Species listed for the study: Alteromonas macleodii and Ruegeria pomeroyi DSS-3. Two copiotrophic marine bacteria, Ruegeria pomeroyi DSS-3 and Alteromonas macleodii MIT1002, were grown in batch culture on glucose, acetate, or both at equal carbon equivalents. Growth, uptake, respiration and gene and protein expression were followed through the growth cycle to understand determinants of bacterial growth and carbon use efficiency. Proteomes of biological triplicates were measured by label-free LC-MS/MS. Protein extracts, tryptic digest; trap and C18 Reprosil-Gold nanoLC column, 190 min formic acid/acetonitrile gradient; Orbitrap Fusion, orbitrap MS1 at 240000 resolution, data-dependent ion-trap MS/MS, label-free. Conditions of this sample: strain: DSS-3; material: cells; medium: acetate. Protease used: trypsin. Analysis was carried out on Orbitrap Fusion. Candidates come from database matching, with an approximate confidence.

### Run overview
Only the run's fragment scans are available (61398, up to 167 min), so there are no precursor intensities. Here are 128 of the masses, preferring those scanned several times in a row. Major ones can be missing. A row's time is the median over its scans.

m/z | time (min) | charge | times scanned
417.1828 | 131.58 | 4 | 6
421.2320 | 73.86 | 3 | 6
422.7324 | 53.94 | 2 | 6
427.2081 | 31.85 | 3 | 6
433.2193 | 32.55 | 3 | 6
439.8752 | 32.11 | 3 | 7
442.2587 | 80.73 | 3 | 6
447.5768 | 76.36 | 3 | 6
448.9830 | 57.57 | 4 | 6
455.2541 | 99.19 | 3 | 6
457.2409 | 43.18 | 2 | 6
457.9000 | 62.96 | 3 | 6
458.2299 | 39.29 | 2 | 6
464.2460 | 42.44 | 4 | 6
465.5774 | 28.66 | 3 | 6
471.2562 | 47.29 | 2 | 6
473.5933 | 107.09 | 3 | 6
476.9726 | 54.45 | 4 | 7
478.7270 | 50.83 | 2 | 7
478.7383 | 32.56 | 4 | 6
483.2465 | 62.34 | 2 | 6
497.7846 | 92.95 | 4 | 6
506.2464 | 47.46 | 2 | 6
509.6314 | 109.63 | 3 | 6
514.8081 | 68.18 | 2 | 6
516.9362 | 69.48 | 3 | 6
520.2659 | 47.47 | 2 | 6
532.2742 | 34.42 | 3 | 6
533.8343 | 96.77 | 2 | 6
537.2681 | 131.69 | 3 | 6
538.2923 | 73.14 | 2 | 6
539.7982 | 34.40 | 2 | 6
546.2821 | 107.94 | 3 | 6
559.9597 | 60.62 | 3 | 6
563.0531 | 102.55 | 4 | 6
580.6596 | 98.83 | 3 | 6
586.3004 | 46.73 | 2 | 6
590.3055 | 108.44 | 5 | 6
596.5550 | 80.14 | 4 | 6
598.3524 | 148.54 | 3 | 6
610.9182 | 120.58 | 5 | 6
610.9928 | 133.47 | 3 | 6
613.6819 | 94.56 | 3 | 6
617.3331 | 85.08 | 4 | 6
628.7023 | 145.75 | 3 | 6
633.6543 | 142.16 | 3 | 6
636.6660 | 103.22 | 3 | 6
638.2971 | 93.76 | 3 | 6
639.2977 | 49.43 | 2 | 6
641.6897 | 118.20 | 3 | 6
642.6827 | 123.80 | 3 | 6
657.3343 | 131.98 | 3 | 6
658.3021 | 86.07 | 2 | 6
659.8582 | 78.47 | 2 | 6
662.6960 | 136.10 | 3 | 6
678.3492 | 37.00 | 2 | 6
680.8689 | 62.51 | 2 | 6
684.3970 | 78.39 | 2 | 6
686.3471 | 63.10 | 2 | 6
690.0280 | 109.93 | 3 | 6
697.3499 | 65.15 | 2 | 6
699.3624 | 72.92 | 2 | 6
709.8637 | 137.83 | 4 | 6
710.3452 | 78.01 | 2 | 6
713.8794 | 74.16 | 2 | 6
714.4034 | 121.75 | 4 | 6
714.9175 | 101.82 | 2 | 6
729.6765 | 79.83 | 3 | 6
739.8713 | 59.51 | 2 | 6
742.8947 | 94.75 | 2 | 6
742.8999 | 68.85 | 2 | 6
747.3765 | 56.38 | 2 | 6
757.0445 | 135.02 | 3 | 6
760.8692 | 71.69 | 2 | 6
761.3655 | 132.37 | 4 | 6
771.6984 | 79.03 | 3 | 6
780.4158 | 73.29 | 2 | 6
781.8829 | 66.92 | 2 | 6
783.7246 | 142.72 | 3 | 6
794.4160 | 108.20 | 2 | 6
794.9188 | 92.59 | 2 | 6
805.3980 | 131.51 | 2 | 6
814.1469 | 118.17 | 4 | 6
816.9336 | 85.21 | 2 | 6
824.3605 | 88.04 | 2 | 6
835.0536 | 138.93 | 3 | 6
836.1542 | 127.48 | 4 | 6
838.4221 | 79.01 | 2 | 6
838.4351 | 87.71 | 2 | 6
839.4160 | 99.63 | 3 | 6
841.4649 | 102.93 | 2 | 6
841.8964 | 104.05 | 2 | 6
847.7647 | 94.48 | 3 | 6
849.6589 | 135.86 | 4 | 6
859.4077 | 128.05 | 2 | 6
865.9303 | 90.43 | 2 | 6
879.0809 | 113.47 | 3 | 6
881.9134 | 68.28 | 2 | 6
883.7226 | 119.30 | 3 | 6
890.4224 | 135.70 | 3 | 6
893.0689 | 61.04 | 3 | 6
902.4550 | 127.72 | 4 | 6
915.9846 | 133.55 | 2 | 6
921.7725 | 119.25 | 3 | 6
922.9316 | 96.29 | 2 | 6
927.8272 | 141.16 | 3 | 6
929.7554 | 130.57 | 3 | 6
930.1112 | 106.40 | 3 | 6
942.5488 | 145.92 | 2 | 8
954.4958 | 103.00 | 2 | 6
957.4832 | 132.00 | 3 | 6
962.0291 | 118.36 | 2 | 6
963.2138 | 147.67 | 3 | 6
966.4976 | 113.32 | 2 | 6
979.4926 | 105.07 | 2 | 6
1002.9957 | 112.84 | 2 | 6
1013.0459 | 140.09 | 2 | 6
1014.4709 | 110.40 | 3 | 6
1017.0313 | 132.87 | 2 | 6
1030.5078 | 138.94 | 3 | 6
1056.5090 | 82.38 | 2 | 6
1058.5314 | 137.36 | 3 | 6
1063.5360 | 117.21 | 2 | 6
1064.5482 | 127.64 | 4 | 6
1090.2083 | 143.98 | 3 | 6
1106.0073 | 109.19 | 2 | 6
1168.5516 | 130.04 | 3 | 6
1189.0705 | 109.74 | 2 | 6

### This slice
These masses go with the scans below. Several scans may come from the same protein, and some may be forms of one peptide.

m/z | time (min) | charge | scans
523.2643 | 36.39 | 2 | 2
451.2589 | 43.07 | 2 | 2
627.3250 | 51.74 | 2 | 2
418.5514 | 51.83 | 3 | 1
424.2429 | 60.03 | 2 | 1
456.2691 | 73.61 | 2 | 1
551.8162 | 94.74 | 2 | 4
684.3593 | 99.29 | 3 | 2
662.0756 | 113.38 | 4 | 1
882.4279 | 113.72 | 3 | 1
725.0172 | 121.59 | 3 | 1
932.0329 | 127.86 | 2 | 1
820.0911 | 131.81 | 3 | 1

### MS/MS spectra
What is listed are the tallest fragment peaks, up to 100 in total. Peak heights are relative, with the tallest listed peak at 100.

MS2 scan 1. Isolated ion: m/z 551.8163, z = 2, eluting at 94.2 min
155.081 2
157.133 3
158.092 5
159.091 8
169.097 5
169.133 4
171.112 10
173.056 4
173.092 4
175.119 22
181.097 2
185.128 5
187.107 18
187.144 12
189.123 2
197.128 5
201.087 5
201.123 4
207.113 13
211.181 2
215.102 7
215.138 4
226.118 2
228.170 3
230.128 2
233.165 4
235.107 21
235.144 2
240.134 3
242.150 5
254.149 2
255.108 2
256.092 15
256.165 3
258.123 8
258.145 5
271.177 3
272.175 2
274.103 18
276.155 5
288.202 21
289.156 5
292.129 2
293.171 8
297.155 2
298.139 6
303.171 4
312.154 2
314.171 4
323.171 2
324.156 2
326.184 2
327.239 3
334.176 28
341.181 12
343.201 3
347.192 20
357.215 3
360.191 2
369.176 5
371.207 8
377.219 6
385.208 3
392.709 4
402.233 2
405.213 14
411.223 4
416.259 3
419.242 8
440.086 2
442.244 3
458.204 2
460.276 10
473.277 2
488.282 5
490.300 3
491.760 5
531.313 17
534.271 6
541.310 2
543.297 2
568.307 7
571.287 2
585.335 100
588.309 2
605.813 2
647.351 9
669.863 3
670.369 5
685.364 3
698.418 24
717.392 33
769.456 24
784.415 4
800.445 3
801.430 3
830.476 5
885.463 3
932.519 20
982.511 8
Sequence: GIYALPAELR [firm]
Protein: Lipoprotein releasing system transmembrane protein LolE (lolE, Q5LUD1)
Annotation: 158.09: y1-NH3, 171.11: b2, 175.12: y1, 271.18: y2-NH3, 288.20: y2, 293.17: y5²⁺, 298.14: internal PAE, 314.17: internal AEL, 334.18: b3, 377.22: a4, 405.21: b4, 411.22: internal LPAE, 488.28: y4, 543.30: p-NH3²⁺, 568.31: y5-NH3, 585.34: y5, 698.42: y6, 769.46: y7, 932.52: y8
Apparently also in the isolation window: GDTLWAIAEK (2+), giving 173.06: b2, 274.10: b3, 276.16: y2, 347.19: y3, 460.28: y4, 531.31: y5, 717.39: y6, 830.48: y7

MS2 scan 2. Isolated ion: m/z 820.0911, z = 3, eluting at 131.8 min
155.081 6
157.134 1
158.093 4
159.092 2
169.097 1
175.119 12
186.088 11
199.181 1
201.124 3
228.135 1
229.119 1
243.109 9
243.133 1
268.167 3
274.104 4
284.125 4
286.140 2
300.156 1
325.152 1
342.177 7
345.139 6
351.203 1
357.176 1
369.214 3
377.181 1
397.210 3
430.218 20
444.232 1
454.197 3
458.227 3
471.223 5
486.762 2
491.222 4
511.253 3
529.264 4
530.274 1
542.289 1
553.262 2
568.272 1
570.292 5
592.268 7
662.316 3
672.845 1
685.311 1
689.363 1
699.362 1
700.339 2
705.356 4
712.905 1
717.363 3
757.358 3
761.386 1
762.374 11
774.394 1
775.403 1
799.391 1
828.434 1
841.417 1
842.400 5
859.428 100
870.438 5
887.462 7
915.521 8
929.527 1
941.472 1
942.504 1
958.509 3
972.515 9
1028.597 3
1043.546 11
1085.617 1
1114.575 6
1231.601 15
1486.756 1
Sequence: NAGVEVFGIATGDLAALPGITNSDR [firm]
Protein: Lipoprotein releasing system transmembrane protein LolE (lolE, Q5LUD1)
Annotation: 155.08: internal PG, 158.09: a2, 175.12: y1, 186.09: b2, 201.12: internal VE-CO, 228.14: internal AGV, 229.12: internal VE, 243.11: b3, 268.17: internal LPG, 274.10: internal TGD, 286.14: internal GVE, 300.16: internal DLA, 325.15: b4-NH3, 342.18: b4, 345.14: internal ATGD, 357.18: internal AGVE, 369.21: internal PGIT, 377.18: y3, 430.22: y8²⁺, 454.20: b5-NH3, 471.22: b5, 486.76: y9²⁺, 491.22: y4, 553.26: b6-NH3, 570.29: b6, 592.27: y5, 689.36: a7, 700.34: b7-NH3, 705.36: y6, 717.36: b7, 757.36: b8-NH3, 762.37: y7, 841.42: y8-H2O, 842.40: y8-NH3, 859.43: y8, 870.44: b9-NH3, 887.46: b9, 941.47: b10-NH3, 958.51: b10, 972.52: y9, 1043.55: y10, 1114.58: y11, 1231.60: b13, 1486.76: b16

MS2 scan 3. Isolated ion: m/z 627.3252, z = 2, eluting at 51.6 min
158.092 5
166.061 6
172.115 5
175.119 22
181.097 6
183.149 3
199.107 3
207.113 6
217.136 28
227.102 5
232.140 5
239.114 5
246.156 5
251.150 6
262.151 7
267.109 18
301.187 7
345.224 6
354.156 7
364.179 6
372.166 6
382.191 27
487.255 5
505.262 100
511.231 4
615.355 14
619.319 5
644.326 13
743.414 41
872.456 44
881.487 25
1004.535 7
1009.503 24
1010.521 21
Sequence: MIHEQNGVLGR [firm]
Protein: UDP-N-acetylglucosamine--N-acetylmuramyl-(pentapeptide) pyrophosphoryl-undecaprenol N-acetylglucosamine transferase (murG, Q5LU63)
Annotation: 158.09: y1-NH3, 175.12: y1, 217.14: a2, 232.14: y2, 239.11: internal HE-CO, 251.15: internal IH, 267.11: internal HE, 345.22: y3, 364.18: b3-H2O, 382.19: b3, 505.26: y9²⁺, 511.23: b4, 615.36: y6, 743.41: y7, 872.46: y8

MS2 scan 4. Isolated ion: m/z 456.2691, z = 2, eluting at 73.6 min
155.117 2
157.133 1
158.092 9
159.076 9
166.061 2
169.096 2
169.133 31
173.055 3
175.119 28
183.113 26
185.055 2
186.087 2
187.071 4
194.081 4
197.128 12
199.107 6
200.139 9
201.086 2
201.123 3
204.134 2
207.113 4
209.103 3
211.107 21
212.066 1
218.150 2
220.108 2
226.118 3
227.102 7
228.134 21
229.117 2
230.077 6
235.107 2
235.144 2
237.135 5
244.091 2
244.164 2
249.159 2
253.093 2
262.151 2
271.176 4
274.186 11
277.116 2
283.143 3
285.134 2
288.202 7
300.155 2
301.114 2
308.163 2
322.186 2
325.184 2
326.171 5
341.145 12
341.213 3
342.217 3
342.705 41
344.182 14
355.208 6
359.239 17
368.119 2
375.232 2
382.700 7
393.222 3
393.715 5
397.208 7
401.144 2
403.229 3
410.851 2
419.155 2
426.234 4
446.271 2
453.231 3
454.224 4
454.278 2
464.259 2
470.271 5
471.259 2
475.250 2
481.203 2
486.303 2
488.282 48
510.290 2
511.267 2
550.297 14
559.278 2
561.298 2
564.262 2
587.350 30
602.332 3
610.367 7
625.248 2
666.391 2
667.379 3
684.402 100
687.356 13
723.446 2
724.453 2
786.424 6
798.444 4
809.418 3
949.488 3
Sequence: LNPVEALR [firm]
Protein: Lipoprotein releasing system transmembrane protein LolE (lolE, Q5LUD1)
Annotation: 158.09: y1-NH3, 169.13: internal PV-CO, 175.12: y1, 197.13: internal PV, 200.14: a2, 201.09: internal EA, 201.12: internal VE-CO, 211.11: b2-NH3, 228.13: b2, 229.12: internal VE, 271.18: y2-NH3, 288.20: y2, 300.16: internal VEA, 308.16: b3-NH3, 325.18: b3, 326.17: internal PVE, 342.71: y6²⁺, 359.24: y3, 397.21: internal PVEA, 470.27: y4-H2O, 471.26: y4-NH3, 488.28: y4, 510.29: internal PVEAL, 587.35: y5, 666.39: y6-H2O, 667.38: y6-NH3, 684.40: y6, 798.44: y7
Apparently also in the isolation window: GGDNAYVHFEVR (3+), giving 230.08: b3, 274.19: y2, 403.23: y3, 550.30: y4, 687.36: y5, 786.42: y6, 949.49: y7

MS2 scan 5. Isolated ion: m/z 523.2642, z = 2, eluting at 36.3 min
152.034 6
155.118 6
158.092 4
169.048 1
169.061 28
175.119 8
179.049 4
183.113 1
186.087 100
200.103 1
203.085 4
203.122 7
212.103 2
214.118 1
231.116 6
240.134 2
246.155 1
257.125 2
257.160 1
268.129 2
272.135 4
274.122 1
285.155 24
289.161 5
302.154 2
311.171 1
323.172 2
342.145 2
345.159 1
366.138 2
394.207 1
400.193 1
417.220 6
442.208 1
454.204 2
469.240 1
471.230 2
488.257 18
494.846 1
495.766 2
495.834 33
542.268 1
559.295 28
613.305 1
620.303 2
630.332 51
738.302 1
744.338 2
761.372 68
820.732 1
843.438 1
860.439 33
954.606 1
Sequence: GQVMAAAQNR [firm]
Protein: Lipoprotein releasing system transmembrane protein LolE (lolE, Q5LUD1)
Annotation: 158.09: a2, 169.06: b2-NH3, 175.12: y1, 186.09: b2, 200.10: internal AQ, 203.09: internal MA, 203.12: internal VM-CO, 214.12: internal AAA, 231.12: internal VM, 257.16: a3, 268.13: b3-NH3, 272.14: y2-NH3, 274.12: internal MAA, 285.16: b3, 289.16: y2, 302.15: internal VMA, 345.16: internal MAAA, 400.19: y3-NH3, 417.22: y3, 471.23: y4-NH3, 488.26: y4, 542.27: y5-NH3, 559.30: y5, 613.31: y6-NH3, 630.33: y6, 744.34: y7-NH3, 761.37: y7, 860.44: y8

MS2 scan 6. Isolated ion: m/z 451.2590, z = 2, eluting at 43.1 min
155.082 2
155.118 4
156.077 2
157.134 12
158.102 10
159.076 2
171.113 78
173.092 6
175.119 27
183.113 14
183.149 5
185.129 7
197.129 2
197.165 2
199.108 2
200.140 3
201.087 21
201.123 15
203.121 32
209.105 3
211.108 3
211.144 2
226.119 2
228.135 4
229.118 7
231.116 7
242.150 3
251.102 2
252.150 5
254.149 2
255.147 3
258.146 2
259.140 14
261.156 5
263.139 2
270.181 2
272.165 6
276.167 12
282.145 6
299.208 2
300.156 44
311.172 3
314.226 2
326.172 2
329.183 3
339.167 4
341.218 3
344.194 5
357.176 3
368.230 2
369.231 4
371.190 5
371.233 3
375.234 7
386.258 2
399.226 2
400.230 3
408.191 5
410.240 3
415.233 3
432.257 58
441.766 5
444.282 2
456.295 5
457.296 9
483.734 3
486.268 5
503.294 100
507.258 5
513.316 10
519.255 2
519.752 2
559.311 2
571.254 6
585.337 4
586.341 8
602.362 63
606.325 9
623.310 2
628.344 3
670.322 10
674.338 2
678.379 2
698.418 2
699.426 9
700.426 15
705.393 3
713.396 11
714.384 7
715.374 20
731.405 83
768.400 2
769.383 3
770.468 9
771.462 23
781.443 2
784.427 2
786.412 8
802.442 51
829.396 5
Sequence: VAEVAGVTR [firm]
Protein: Lipoprotein releasing system transmembrane protein LolE (lolE, Q5LUD1)
Annotation: 171.11: b2, 173.09: internal AE-CO, 175.12: y1, 183.11: internal VT-H2O, 201.09: internal AE, 201.12: internal VT, 211.11: internal EV-H2O, 228.14: internal VAG, 229.12: internal EV, 252.15: y5²⁺, 258.15: internal GVT, 259.14: y2-NH3, 276.17: y2, 282.15: b3-H2O, 300.16: b3, 329.18: internal AGVT, 357.18: internal EVAG, 371.19: internal AEVA, 375.23: y3, 399.23: b4, 415.23: y4-NH3, 432.26: y4, 486.27: y5-NH3, 503.29: y5, 585.34: y6-NH3, 602.36: y6, 713.40: y7-H2O, 714.38: y7-NH3, 731.41: y7, 784.43: y8-H2O, 802.44: y8
Apparently also in the isolation window: LASDIQPR (2+), giving 185.13: b2, 400.23: y3, 513.32: y4, 628.34: y5, 715.37: y6, 786.41: y7

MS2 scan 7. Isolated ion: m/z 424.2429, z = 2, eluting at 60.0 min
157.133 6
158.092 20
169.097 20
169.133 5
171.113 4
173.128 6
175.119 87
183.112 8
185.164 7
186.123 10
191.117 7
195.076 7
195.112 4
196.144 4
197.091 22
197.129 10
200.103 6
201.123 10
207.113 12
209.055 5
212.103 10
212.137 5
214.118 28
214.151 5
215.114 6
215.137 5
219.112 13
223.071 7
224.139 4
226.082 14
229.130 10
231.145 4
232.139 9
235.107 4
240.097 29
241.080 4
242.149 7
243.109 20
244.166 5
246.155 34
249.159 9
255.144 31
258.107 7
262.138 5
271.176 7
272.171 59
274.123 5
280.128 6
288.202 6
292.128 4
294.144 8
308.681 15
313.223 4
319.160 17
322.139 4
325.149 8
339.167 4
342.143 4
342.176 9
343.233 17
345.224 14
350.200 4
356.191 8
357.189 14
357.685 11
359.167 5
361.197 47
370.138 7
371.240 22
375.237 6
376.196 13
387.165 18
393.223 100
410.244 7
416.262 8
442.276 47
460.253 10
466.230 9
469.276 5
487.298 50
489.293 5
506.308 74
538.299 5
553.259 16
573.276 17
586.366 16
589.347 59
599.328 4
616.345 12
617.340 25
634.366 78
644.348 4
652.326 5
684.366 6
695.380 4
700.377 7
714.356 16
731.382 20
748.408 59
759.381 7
Sequence: VNQLFAR [firm]
Protein: UDP-N-acetylglucosamine--N-acetylmuramyl-(pentapeptide) pyrophosphoryl-undecaprenol N-acetylglucosamine transferase (murG, Q5LU63)
Annotation: 158.09: y1-NH3, 175.12: y1, 186.12: a2, 197.09: b2-NH3, 214.12: b2, 229.13: y2-NH3, 246.16: y2, 325.15: b3-NH3, 342.18: b3, 356.19: internal NQL, 376.20: y3-NH3, 393.22: y3, 460.25: internal QLFA, 506.31: y4, 617.34: y5-NH3, 634.37: y5, 731.38: y6-NH3, 748.41: y6
Apparently also in the isolation window: KSLGTEVSFGDK (3+), giving 262.14: y2, 319.16: y3, 466.23: y4, 553.26: y5, 652.33: y6

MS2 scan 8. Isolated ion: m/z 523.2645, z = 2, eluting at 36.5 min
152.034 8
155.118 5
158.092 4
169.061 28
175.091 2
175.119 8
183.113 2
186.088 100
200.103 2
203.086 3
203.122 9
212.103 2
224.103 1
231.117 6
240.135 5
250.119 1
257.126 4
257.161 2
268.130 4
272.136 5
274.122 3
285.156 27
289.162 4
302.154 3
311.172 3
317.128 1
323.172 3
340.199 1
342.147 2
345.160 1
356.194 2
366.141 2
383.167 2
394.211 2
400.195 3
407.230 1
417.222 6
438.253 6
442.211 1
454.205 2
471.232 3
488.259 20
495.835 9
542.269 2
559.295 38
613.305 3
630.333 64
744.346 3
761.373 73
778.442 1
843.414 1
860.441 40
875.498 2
The same precursor as scan 5 and at about the same time. Shared peaks include scan 5's y1, y2, y3, y4, y5, y6, y7 and y8.
Sequence: GQVMAAAQNR [firm]
Protein: Lipoprotein releasing system transmembrane protein LolE (lolE, Q5LUD1)
Annotation: 158.09: a2, 169.06: b2-NH3, 175.09: internal MA-CO, 175.12: y1, 186.09: b2, 200.10: internal AQ, 203.09: internal MA, 203.12: internal VM-CO, 231.12: internal VM, 257.16: a3, 268.13: b3-NH3, 272.14: y2-NH3, 274.12: internal MAA, 285.16: b3, 289.16: y2, 302.15: internal VMA, 345.16: internal MAAA, 400.20: y3-NH3, 417.22: y3, 471.23: y4-NH3, 488.26: y4, 542.27: y5-NH3, 559.30: y5, 613.31: y6-NH3, 630.33: y6, 744.35: y7-NH3, 761.37: y7, 843.41: y8-NH3, 860.44: y8

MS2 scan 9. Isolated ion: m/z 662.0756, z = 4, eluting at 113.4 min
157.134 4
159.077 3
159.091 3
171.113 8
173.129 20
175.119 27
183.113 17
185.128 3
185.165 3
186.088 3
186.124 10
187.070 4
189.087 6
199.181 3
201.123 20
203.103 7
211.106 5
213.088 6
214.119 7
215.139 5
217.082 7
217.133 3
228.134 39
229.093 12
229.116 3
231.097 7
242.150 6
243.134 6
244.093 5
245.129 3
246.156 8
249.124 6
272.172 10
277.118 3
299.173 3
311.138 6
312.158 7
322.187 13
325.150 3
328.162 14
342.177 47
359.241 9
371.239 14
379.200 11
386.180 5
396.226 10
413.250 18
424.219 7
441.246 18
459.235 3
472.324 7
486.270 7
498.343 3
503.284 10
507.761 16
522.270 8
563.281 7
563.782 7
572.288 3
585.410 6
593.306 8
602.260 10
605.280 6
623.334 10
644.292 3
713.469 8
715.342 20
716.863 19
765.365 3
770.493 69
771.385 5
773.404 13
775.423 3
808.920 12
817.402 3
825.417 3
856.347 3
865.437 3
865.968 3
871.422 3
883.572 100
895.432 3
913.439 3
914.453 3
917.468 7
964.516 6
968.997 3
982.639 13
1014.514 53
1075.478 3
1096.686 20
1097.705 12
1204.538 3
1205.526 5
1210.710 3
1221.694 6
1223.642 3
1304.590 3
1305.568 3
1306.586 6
Sequence: VTEFYAAHGIDAEVQPFFHDVPR [good]
Protein: UDP-N-acetylglucosamine--N-acetylmuramyl-(pentapeptide) pyrophosphoryl-undecaprenol N-acetylglucosamine transferase (murG, Q5LU63)
Annotation: 173.13: a2, 175.12: y1, 183.11: b2-H2O, 186.12: y3²⁺, 201.12: b2, 272.17: y2, 312.16: b3-H2O, 371.24: y3, 459.24: y7²⁺, 486.27: y4, 507.76: y8²⁺, 563.28: y9-NH3²⁺, 563.78: y9-NH3²⁺ iso1, 623.33: y5, 917.47: y7, 1014.51: y8, 1223.64: y10-H2O
Apparently also in the isolation window: SEFTHIPTIALGTRPDAEIAAEFR (4+), giving 217.08: b2, 322.19: y2, 522.27: y4, 593.31: y5, 602.26: b5, 715.34: b6, 913.44: b8

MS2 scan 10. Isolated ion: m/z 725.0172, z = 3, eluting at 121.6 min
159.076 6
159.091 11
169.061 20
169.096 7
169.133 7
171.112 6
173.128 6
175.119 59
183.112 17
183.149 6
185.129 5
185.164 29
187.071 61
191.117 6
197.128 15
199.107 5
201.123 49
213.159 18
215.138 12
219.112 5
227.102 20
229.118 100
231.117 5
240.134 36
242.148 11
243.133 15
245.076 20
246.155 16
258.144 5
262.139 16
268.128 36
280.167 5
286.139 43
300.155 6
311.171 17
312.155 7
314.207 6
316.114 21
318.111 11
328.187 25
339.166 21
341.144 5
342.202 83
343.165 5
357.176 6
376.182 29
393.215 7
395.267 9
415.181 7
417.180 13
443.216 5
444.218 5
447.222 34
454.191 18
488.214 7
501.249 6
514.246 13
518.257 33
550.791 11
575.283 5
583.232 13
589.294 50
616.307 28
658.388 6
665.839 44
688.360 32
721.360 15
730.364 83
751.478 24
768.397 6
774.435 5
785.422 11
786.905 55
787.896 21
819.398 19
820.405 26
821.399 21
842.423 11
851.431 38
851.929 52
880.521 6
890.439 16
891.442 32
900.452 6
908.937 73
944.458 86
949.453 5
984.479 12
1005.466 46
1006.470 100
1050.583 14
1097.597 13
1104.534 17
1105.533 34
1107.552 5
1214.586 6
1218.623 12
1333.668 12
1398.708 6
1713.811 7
Sequence: EGVADEIEVMVSEPERLDR [firm]
Protein: Lipoprotein releasing system transmembrane protein LolE (lolE, Q5LUD1)
Annotation: 159.08: a2, 169.06: b2-H2O, 175.12: y1, 187.07: b2, 258.14: a3, 268.13: b3-H2O, 280.17: y4²⁺, 286.14: b3, 316.11: internal ADE, 339.17: b4-H2O, 342.20: internal IEV, 357.18: b4, 393.22: y6²⁺, 415.18: internal VADE, 454.19: b5-H2O, 501.25: y8²⁺, 550.79: y9²⁺, 583.23: b6-H2O, 616.31: y10²⁺, 665.84: y11²⁺, 721.36: y12-H2O²⁺, 730.36: y12²⁺, 768.40: y6-NH3, 785.42: y6, 786.91: y13²⁺, 842.42: y14-H2O²⁺, 851.43: y14²⁺, 851.93: y14²⁺ iso1, 908.94: y15²⁺, 944.46: y16²⁺, 984.48: y8-NH3, 1214.59: y10-NH3

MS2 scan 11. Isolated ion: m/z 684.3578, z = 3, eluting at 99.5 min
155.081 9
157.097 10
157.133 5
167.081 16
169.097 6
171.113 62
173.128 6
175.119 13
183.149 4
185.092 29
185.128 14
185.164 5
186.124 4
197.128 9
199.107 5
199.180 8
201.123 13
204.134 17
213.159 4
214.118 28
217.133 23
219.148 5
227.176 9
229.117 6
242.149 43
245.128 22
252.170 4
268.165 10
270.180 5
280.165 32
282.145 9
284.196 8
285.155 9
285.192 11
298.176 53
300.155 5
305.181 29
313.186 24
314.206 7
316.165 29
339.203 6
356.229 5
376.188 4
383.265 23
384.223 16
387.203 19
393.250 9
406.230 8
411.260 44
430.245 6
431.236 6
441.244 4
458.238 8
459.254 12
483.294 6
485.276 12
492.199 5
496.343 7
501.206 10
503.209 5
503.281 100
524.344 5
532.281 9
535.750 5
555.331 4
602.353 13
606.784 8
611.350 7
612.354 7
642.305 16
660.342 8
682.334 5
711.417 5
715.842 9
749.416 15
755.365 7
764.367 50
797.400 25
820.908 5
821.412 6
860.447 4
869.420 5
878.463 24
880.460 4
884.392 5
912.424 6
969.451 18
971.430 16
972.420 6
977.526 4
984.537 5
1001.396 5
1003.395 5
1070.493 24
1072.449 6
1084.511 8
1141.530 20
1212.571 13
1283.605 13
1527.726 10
Sequence: PSILIPFAAATGDHQTANAR [firm]
Protein: UDP-N-acetylglucosamine--N-acetylmuramyl-(pentapeptide) pyrophosphoryl-undecaprenol N-acetylglucosamine transferase (murG, Q5LU63)
Annotation: 157.10: a2, 167.08: b2-H2O, 175.12: y1, 185.09: b2, 214.12: internal AAA, 270.18: a3, 280.17: b3-H2O, 298.18: b3, 314.21: internal SIL, 316.17: internal PFA, 383.27: a4, 387.20: internal PFAA, 393.25: b4-H2O, 411.26: b4, 431.24: y4, 458.24: internal PFAAA, 524.34: b5, 532.28: y5, 535.75: y10²⁺, 606.78: y12²⁺, 642.31: y13²⁺, 660.34: y6, 715.84: y14²⁺, 755.37: y15-H2O²⁺, 764.37: y15²⁺, 797.40: y7, 820.91: y16²⁺, 821.41: y16²⁺ iso1, 912.42: y8, 969.45: y9, 1070.49: y10, 1141.53: y11, 1212.57: y12, 1283.61: y13, 1527.73: y15

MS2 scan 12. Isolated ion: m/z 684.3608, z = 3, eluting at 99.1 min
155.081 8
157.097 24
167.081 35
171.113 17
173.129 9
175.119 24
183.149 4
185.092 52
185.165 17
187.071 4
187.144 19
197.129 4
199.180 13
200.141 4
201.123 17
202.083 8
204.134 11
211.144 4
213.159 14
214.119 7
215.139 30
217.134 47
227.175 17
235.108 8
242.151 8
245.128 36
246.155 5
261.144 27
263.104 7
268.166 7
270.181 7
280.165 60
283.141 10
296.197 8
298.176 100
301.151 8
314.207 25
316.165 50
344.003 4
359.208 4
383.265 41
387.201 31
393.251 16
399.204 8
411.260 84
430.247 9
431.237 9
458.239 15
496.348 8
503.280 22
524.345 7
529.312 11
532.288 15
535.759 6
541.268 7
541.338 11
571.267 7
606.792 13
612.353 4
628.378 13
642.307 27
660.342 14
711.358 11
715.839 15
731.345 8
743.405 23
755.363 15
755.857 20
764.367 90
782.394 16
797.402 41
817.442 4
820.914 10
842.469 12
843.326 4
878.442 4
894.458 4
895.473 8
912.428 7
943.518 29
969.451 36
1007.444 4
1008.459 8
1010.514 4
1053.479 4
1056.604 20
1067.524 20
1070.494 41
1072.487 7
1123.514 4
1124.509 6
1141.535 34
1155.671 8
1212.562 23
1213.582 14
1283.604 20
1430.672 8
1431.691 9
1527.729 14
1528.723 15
Same precursor as scan 11 and at about the same time. The peaks in common include scan 11's y12, y12²⁺, y13, y13²⁺, y14²⁺, y15, y15²⁺ and y16²⁺.
Sequence: PSILIPFAAATGDHQTANAR [firm]
Protein: UDP-N-acetylglucosamine--N-acetylmuramyl-(pentapeptide) pyrophosphoryl-undecaprenol N-acetylglucosamine transferase (murG, Q5LU63)
Annotation: 157.10: a2, 167.08: b2-H2O, 173.13: internal SI-CO, 175.12: y1, 183.15: internal IP-CO, 185.09: b2, 199.18: internal IL-CO, 201.12: internal SI, 211.14: internal IP, 214.12: internal AAA, 217.13: internal PF-CO, 227.18: internal IL, 245.13: internal PF, 246.16: y2, 270.18: a3, 280.17: b3-H2O, 283.14: internal QTA-H2O, 296.20: internal SIL-H2O, 298.18: b3, 301.15: internal QTA, 314.21: internal SIL, 316.17: internal PFA, 383.27: a4, 387.20: internal PFAA, 393.25: b4-H2O, 399.20: y7²⁺, 411.26: b4, 431.24: y4, 458.24: internal PFAAA, 496.35: a5, 524.35: b5, 532.29: y5, 535.76: y10²⁺, 571.27: y11²⁺, 606.79: y12²⁺, 642.31: y13²⁺, 660.34: y6, 715.84: y14²⁺, 755.36: y15-H2O²⁺, 755.86: y15-NH3²⁺, 764.37: y15²⁺, 797.40: y7, 820.91: y16²⁺, 894.46: b18-H2O²⁺, 912.43: y8, 969.45: y9, 1053.48: y10-NH3, 1070.49: y10, 1123.51: y11-H2O, 1124.51: y11-NH3, 1141.54: y11, 1212.56: y12, 1283.60: y13, 1430.67: y14, 1527.73: y15, 1528.72: y15 iso1

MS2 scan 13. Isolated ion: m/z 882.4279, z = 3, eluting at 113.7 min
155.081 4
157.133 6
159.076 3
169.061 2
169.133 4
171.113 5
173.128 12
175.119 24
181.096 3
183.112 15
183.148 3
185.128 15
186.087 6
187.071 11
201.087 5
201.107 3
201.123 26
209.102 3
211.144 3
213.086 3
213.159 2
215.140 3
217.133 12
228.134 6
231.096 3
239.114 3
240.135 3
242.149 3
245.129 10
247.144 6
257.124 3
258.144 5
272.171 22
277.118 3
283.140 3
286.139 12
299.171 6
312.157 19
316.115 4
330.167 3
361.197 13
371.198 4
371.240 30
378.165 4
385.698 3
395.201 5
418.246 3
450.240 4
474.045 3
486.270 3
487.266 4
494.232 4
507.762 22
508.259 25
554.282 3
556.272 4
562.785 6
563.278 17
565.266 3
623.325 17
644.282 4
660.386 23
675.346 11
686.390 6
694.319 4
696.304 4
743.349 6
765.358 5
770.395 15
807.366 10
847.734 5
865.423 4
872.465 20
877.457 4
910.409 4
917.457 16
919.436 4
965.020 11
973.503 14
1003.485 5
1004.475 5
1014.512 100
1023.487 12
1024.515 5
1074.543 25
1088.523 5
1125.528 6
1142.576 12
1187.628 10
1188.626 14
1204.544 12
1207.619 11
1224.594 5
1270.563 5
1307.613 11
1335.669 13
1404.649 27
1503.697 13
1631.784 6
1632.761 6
The same neutral mass as scan 9, at another charge and at about the same time. Recurring here: scan 9's y1, y2, y3, y4, y5, y7, y8 and y8²⁺.
Sequence: VTEFYAAHGIDAEVQPFFHDVPR [firm]
Protein: UDP-N-acetylglucosamine--N-acetylmuramyl-(pentapeptide) pyrophosphoryl-undecaprenol N-acetylglucosamine transferase (murG, Q5LU63)
Annotation: 159.08: internal DA-CO, 171.11: internal GI, 173.13: a2, 175.12: y1, 183.11: b2-H2O, 187.07: internal DA, 201.09: internal AE, 201.12: b2, 209.10: internal AH, 213.09: internal TE-H2O, 217.13: internal PF-CO, 228.13: internal VQ, 231.10: internal TE, 245.13: internal PF, 272.17: y2, 277.12: internal EF, 286.14: internal GID, 312.16: b3-H2O, 316.12: internal DAE, 330.17: b3, 371.24: y3, 378.17: internal TEF, 385.70: y6²⁺, 486.27: y4, 507.76: y8²⁺, 562.79: y9-H2O²⁺, 563.28: y9-NH3²⁺, 623.33: y5, 644.28: internal PFFHD, 743.35: b14-H2O²⁺, 770.40: y6, 917.46: y7, 919.44: b8, 1003.49: y18²⁺, 1014.51: y8, 1125.53: y9-NH3, 1142.58: y9, 1204.54: b11, 1224.59: y10-NH3, 1404.65: b13, 1503.70: b14, 1631.78: b15

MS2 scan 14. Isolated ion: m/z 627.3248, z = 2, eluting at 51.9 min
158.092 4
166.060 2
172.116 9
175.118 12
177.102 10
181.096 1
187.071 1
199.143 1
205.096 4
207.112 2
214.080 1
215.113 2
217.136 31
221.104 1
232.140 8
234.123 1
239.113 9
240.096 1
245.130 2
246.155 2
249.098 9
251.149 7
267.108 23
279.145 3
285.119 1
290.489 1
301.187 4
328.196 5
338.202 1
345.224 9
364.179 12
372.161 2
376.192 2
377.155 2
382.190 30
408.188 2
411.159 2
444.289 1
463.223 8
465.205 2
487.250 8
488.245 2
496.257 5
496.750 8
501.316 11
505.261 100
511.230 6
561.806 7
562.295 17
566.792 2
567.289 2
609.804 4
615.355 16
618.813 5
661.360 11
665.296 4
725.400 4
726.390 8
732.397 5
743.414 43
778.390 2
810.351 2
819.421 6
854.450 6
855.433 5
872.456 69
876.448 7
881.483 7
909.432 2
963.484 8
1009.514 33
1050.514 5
Same precursor as scan 3 and at about the same time. Recurring here: scan 3's b4, y1, y2, y3, y6, y7, y8 and y9²⁺.
Sequence: MIHEQNGVLGR [firm]
Protein: UDP-N-acetylglucosamine--N-acetylmuramyl-(pentapeptide) pyrophosphoryl-undecaprenol N-acetylglucosamine transferase (murG, Q5LU63)
Annotation: 158.09: y1-NH3, 175.12: y1, 215.11: y2-NH3, 217.14: a2, 232.14: y2, 239.11: internal HE-CO, 245.13: b2, 249.10: internal HE-H2O, 251.15: internal IH, 267.11: internal HE, 328.20: y3-NH3, 345.22: y3, 364.18: b3-H2O, 382.19: b3, 444.29: y4, 496.26: y9-H2O²⁺, 496.75: y9-NH3²⁺, 501.32: y5, 505.26: y9²⁺, 511.23: b4, 561.81: y10²⁺, 615.36: y6, 618.81: p-NH3²⁺, 726.39: y7-NH3, 743.41: y7, 810.35: b7, 854.45: y8-H2O, 855.43: y8-NH3, 872.46: y8, 1009.51: y9

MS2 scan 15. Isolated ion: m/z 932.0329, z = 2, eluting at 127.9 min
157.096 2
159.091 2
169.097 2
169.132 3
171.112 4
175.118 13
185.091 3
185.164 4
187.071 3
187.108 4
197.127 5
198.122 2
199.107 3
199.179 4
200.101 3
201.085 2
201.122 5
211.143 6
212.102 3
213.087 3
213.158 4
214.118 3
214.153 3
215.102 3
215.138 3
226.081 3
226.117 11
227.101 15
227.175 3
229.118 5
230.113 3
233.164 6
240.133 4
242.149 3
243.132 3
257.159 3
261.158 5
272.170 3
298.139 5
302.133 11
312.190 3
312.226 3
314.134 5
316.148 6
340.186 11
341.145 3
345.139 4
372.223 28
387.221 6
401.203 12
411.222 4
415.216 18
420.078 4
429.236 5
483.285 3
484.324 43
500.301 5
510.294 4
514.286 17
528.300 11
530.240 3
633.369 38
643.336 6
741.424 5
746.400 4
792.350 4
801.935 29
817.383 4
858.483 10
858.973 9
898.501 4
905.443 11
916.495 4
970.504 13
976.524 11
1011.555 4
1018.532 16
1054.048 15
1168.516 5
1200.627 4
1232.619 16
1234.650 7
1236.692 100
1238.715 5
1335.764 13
Sequence: ILSDVVPGAIAALPEELR [good]
Protein: UDP-N-acetylglucosamine--N-acetylmuramyl-(pentapeptide) pyrophosphoryl-undecaprenol N-acetylglucosamine transferase (murG, Q5LU63)
Annotation: 175.12: y1, 199.18: a2, 226.12: internal PGA, 227.18: b2, 242.15: internal GAI, 298.14: internal LSD-H2O, 302.13: internal SDV, 316.15: internal LSD, 340.19: internal LPE, 401.20: internal SDVV, 411.22: b4-H2O, 415.22: internal LSDV, 429.24: b4, 510.29: b5-H2O, 528.30: b5, 643.34: y5, 898.50: y8, 1236.69: y12, 1335.76: y13

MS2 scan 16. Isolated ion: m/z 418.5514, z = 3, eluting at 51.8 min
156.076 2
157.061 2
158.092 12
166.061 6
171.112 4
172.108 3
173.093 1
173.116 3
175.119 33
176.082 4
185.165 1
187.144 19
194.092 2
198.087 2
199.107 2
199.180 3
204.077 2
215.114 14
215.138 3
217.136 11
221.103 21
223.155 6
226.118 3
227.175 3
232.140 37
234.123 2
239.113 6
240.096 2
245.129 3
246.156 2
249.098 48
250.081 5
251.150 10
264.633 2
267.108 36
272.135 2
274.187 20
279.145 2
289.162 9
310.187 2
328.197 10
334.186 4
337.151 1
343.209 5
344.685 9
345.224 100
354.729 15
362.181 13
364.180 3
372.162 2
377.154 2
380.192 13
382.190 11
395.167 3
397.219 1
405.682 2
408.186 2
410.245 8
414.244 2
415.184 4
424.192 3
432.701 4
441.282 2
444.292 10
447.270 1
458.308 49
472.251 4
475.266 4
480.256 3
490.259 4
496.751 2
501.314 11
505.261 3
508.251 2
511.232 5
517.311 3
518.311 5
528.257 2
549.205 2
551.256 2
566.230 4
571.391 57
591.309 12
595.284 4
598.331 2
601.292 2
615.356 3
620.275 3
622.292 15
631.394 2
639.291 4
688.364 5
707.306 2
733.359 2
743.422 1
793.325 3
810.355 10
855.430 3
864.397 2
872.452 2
The same neutral mass as scan 14, at another charge and at about the same time. The peaks in common include that scan's y1, y2, y3, y4, y5, y6, y8 and y9²⁺.
Sequence: MIHEQNGVLGR [firm]
Protein: UDP-N-acetylglucosamine--N-acetylmuramyl-(pentapeptide) pyrophosphoryl-undecaprenol N-acetylglucosamine transferase (murG, Q5LU63)
Annotation: 158.09: y1-NH3, 173.12: y3²⁺, 175.12: y1, 215.11: y2-NH3, 217.14: a2, 232.14: y2, 245.13: b2, 328.20: y3-NH3, 345.22: y3, 362.18: internal IHE-H2O, 364.18: b3-H2O, 377.15: internal HEQ-H2O, 380.19: internal IHE, 382.19: b3, 395.17: internal HEQ, 405.68: b7²⁺, 444.29: y4, 496.75: y9-NH3²⁺, 501.31: y5, 505.26: y9²⁺, 508.25: internal IHEQ, 511.23: b4, 598.33: y6-NH3, 615.36: y6, 639.29: b5, 793.33: b7-NH3, 810.36: b7, 855.43: y8-NH3, 872.45: y8

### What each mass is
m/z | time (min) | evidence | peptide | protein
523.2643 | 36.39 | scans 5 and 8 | GQVMAAAQNR | lolE
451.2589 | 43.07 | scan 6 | VAEVAGVTR | lolE
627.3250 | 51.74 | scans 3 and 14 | MIHEQNGVLGR | murG
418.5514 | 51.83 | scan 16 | MIHEQNGVLGR | murG
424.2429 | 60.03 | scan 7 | VNQLFAR | murG
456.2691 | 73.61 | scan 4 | LNPVEALR | lolE
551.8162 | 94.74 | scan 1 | GIYALPAELR | lolE
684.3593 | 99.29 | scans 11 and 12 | PSILIPFAAATGDHQTANAR | murG
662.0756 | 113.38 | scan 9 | VTEFYAAHGIDAEVQPFFHDVPR | murG
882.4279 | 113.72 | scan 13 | VTEFYAAHGIDAEVQPFFHDVPR | murG
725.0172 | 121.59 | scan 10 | EGVADEIEVMVSEPERLDR | lolE
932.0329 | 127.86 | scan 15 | ILSDVVPGAIAALPEELR | murG
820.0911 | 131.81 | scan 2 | NAGVEVFGIATGDLAALPGITNSDR | lolE

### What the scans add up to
- Scans 1, 2, 4, 5, 6, 8 and 10: 6 peptides of Lipoprotein releasing system transmembrane protein LolE (lolE, Q5LUD1). These scans cover residues 119-127, 134-168, 251-269, 400-409 and 438-445 of its 447 residues.
- Scans 3, 7, 9, 11, 12, 13, 14, 15 and 16: 5 peptides of UDP-N-acetylglucosamine--N-acetylmuramyl-(pentapeptide) pyrophosphoryl-undecaprenol N-acetylglucosamine transferase (murG, Q5LU63). These scans cover residues 120-137, 197-214, 231-253 and 279-298 of its 365 residues.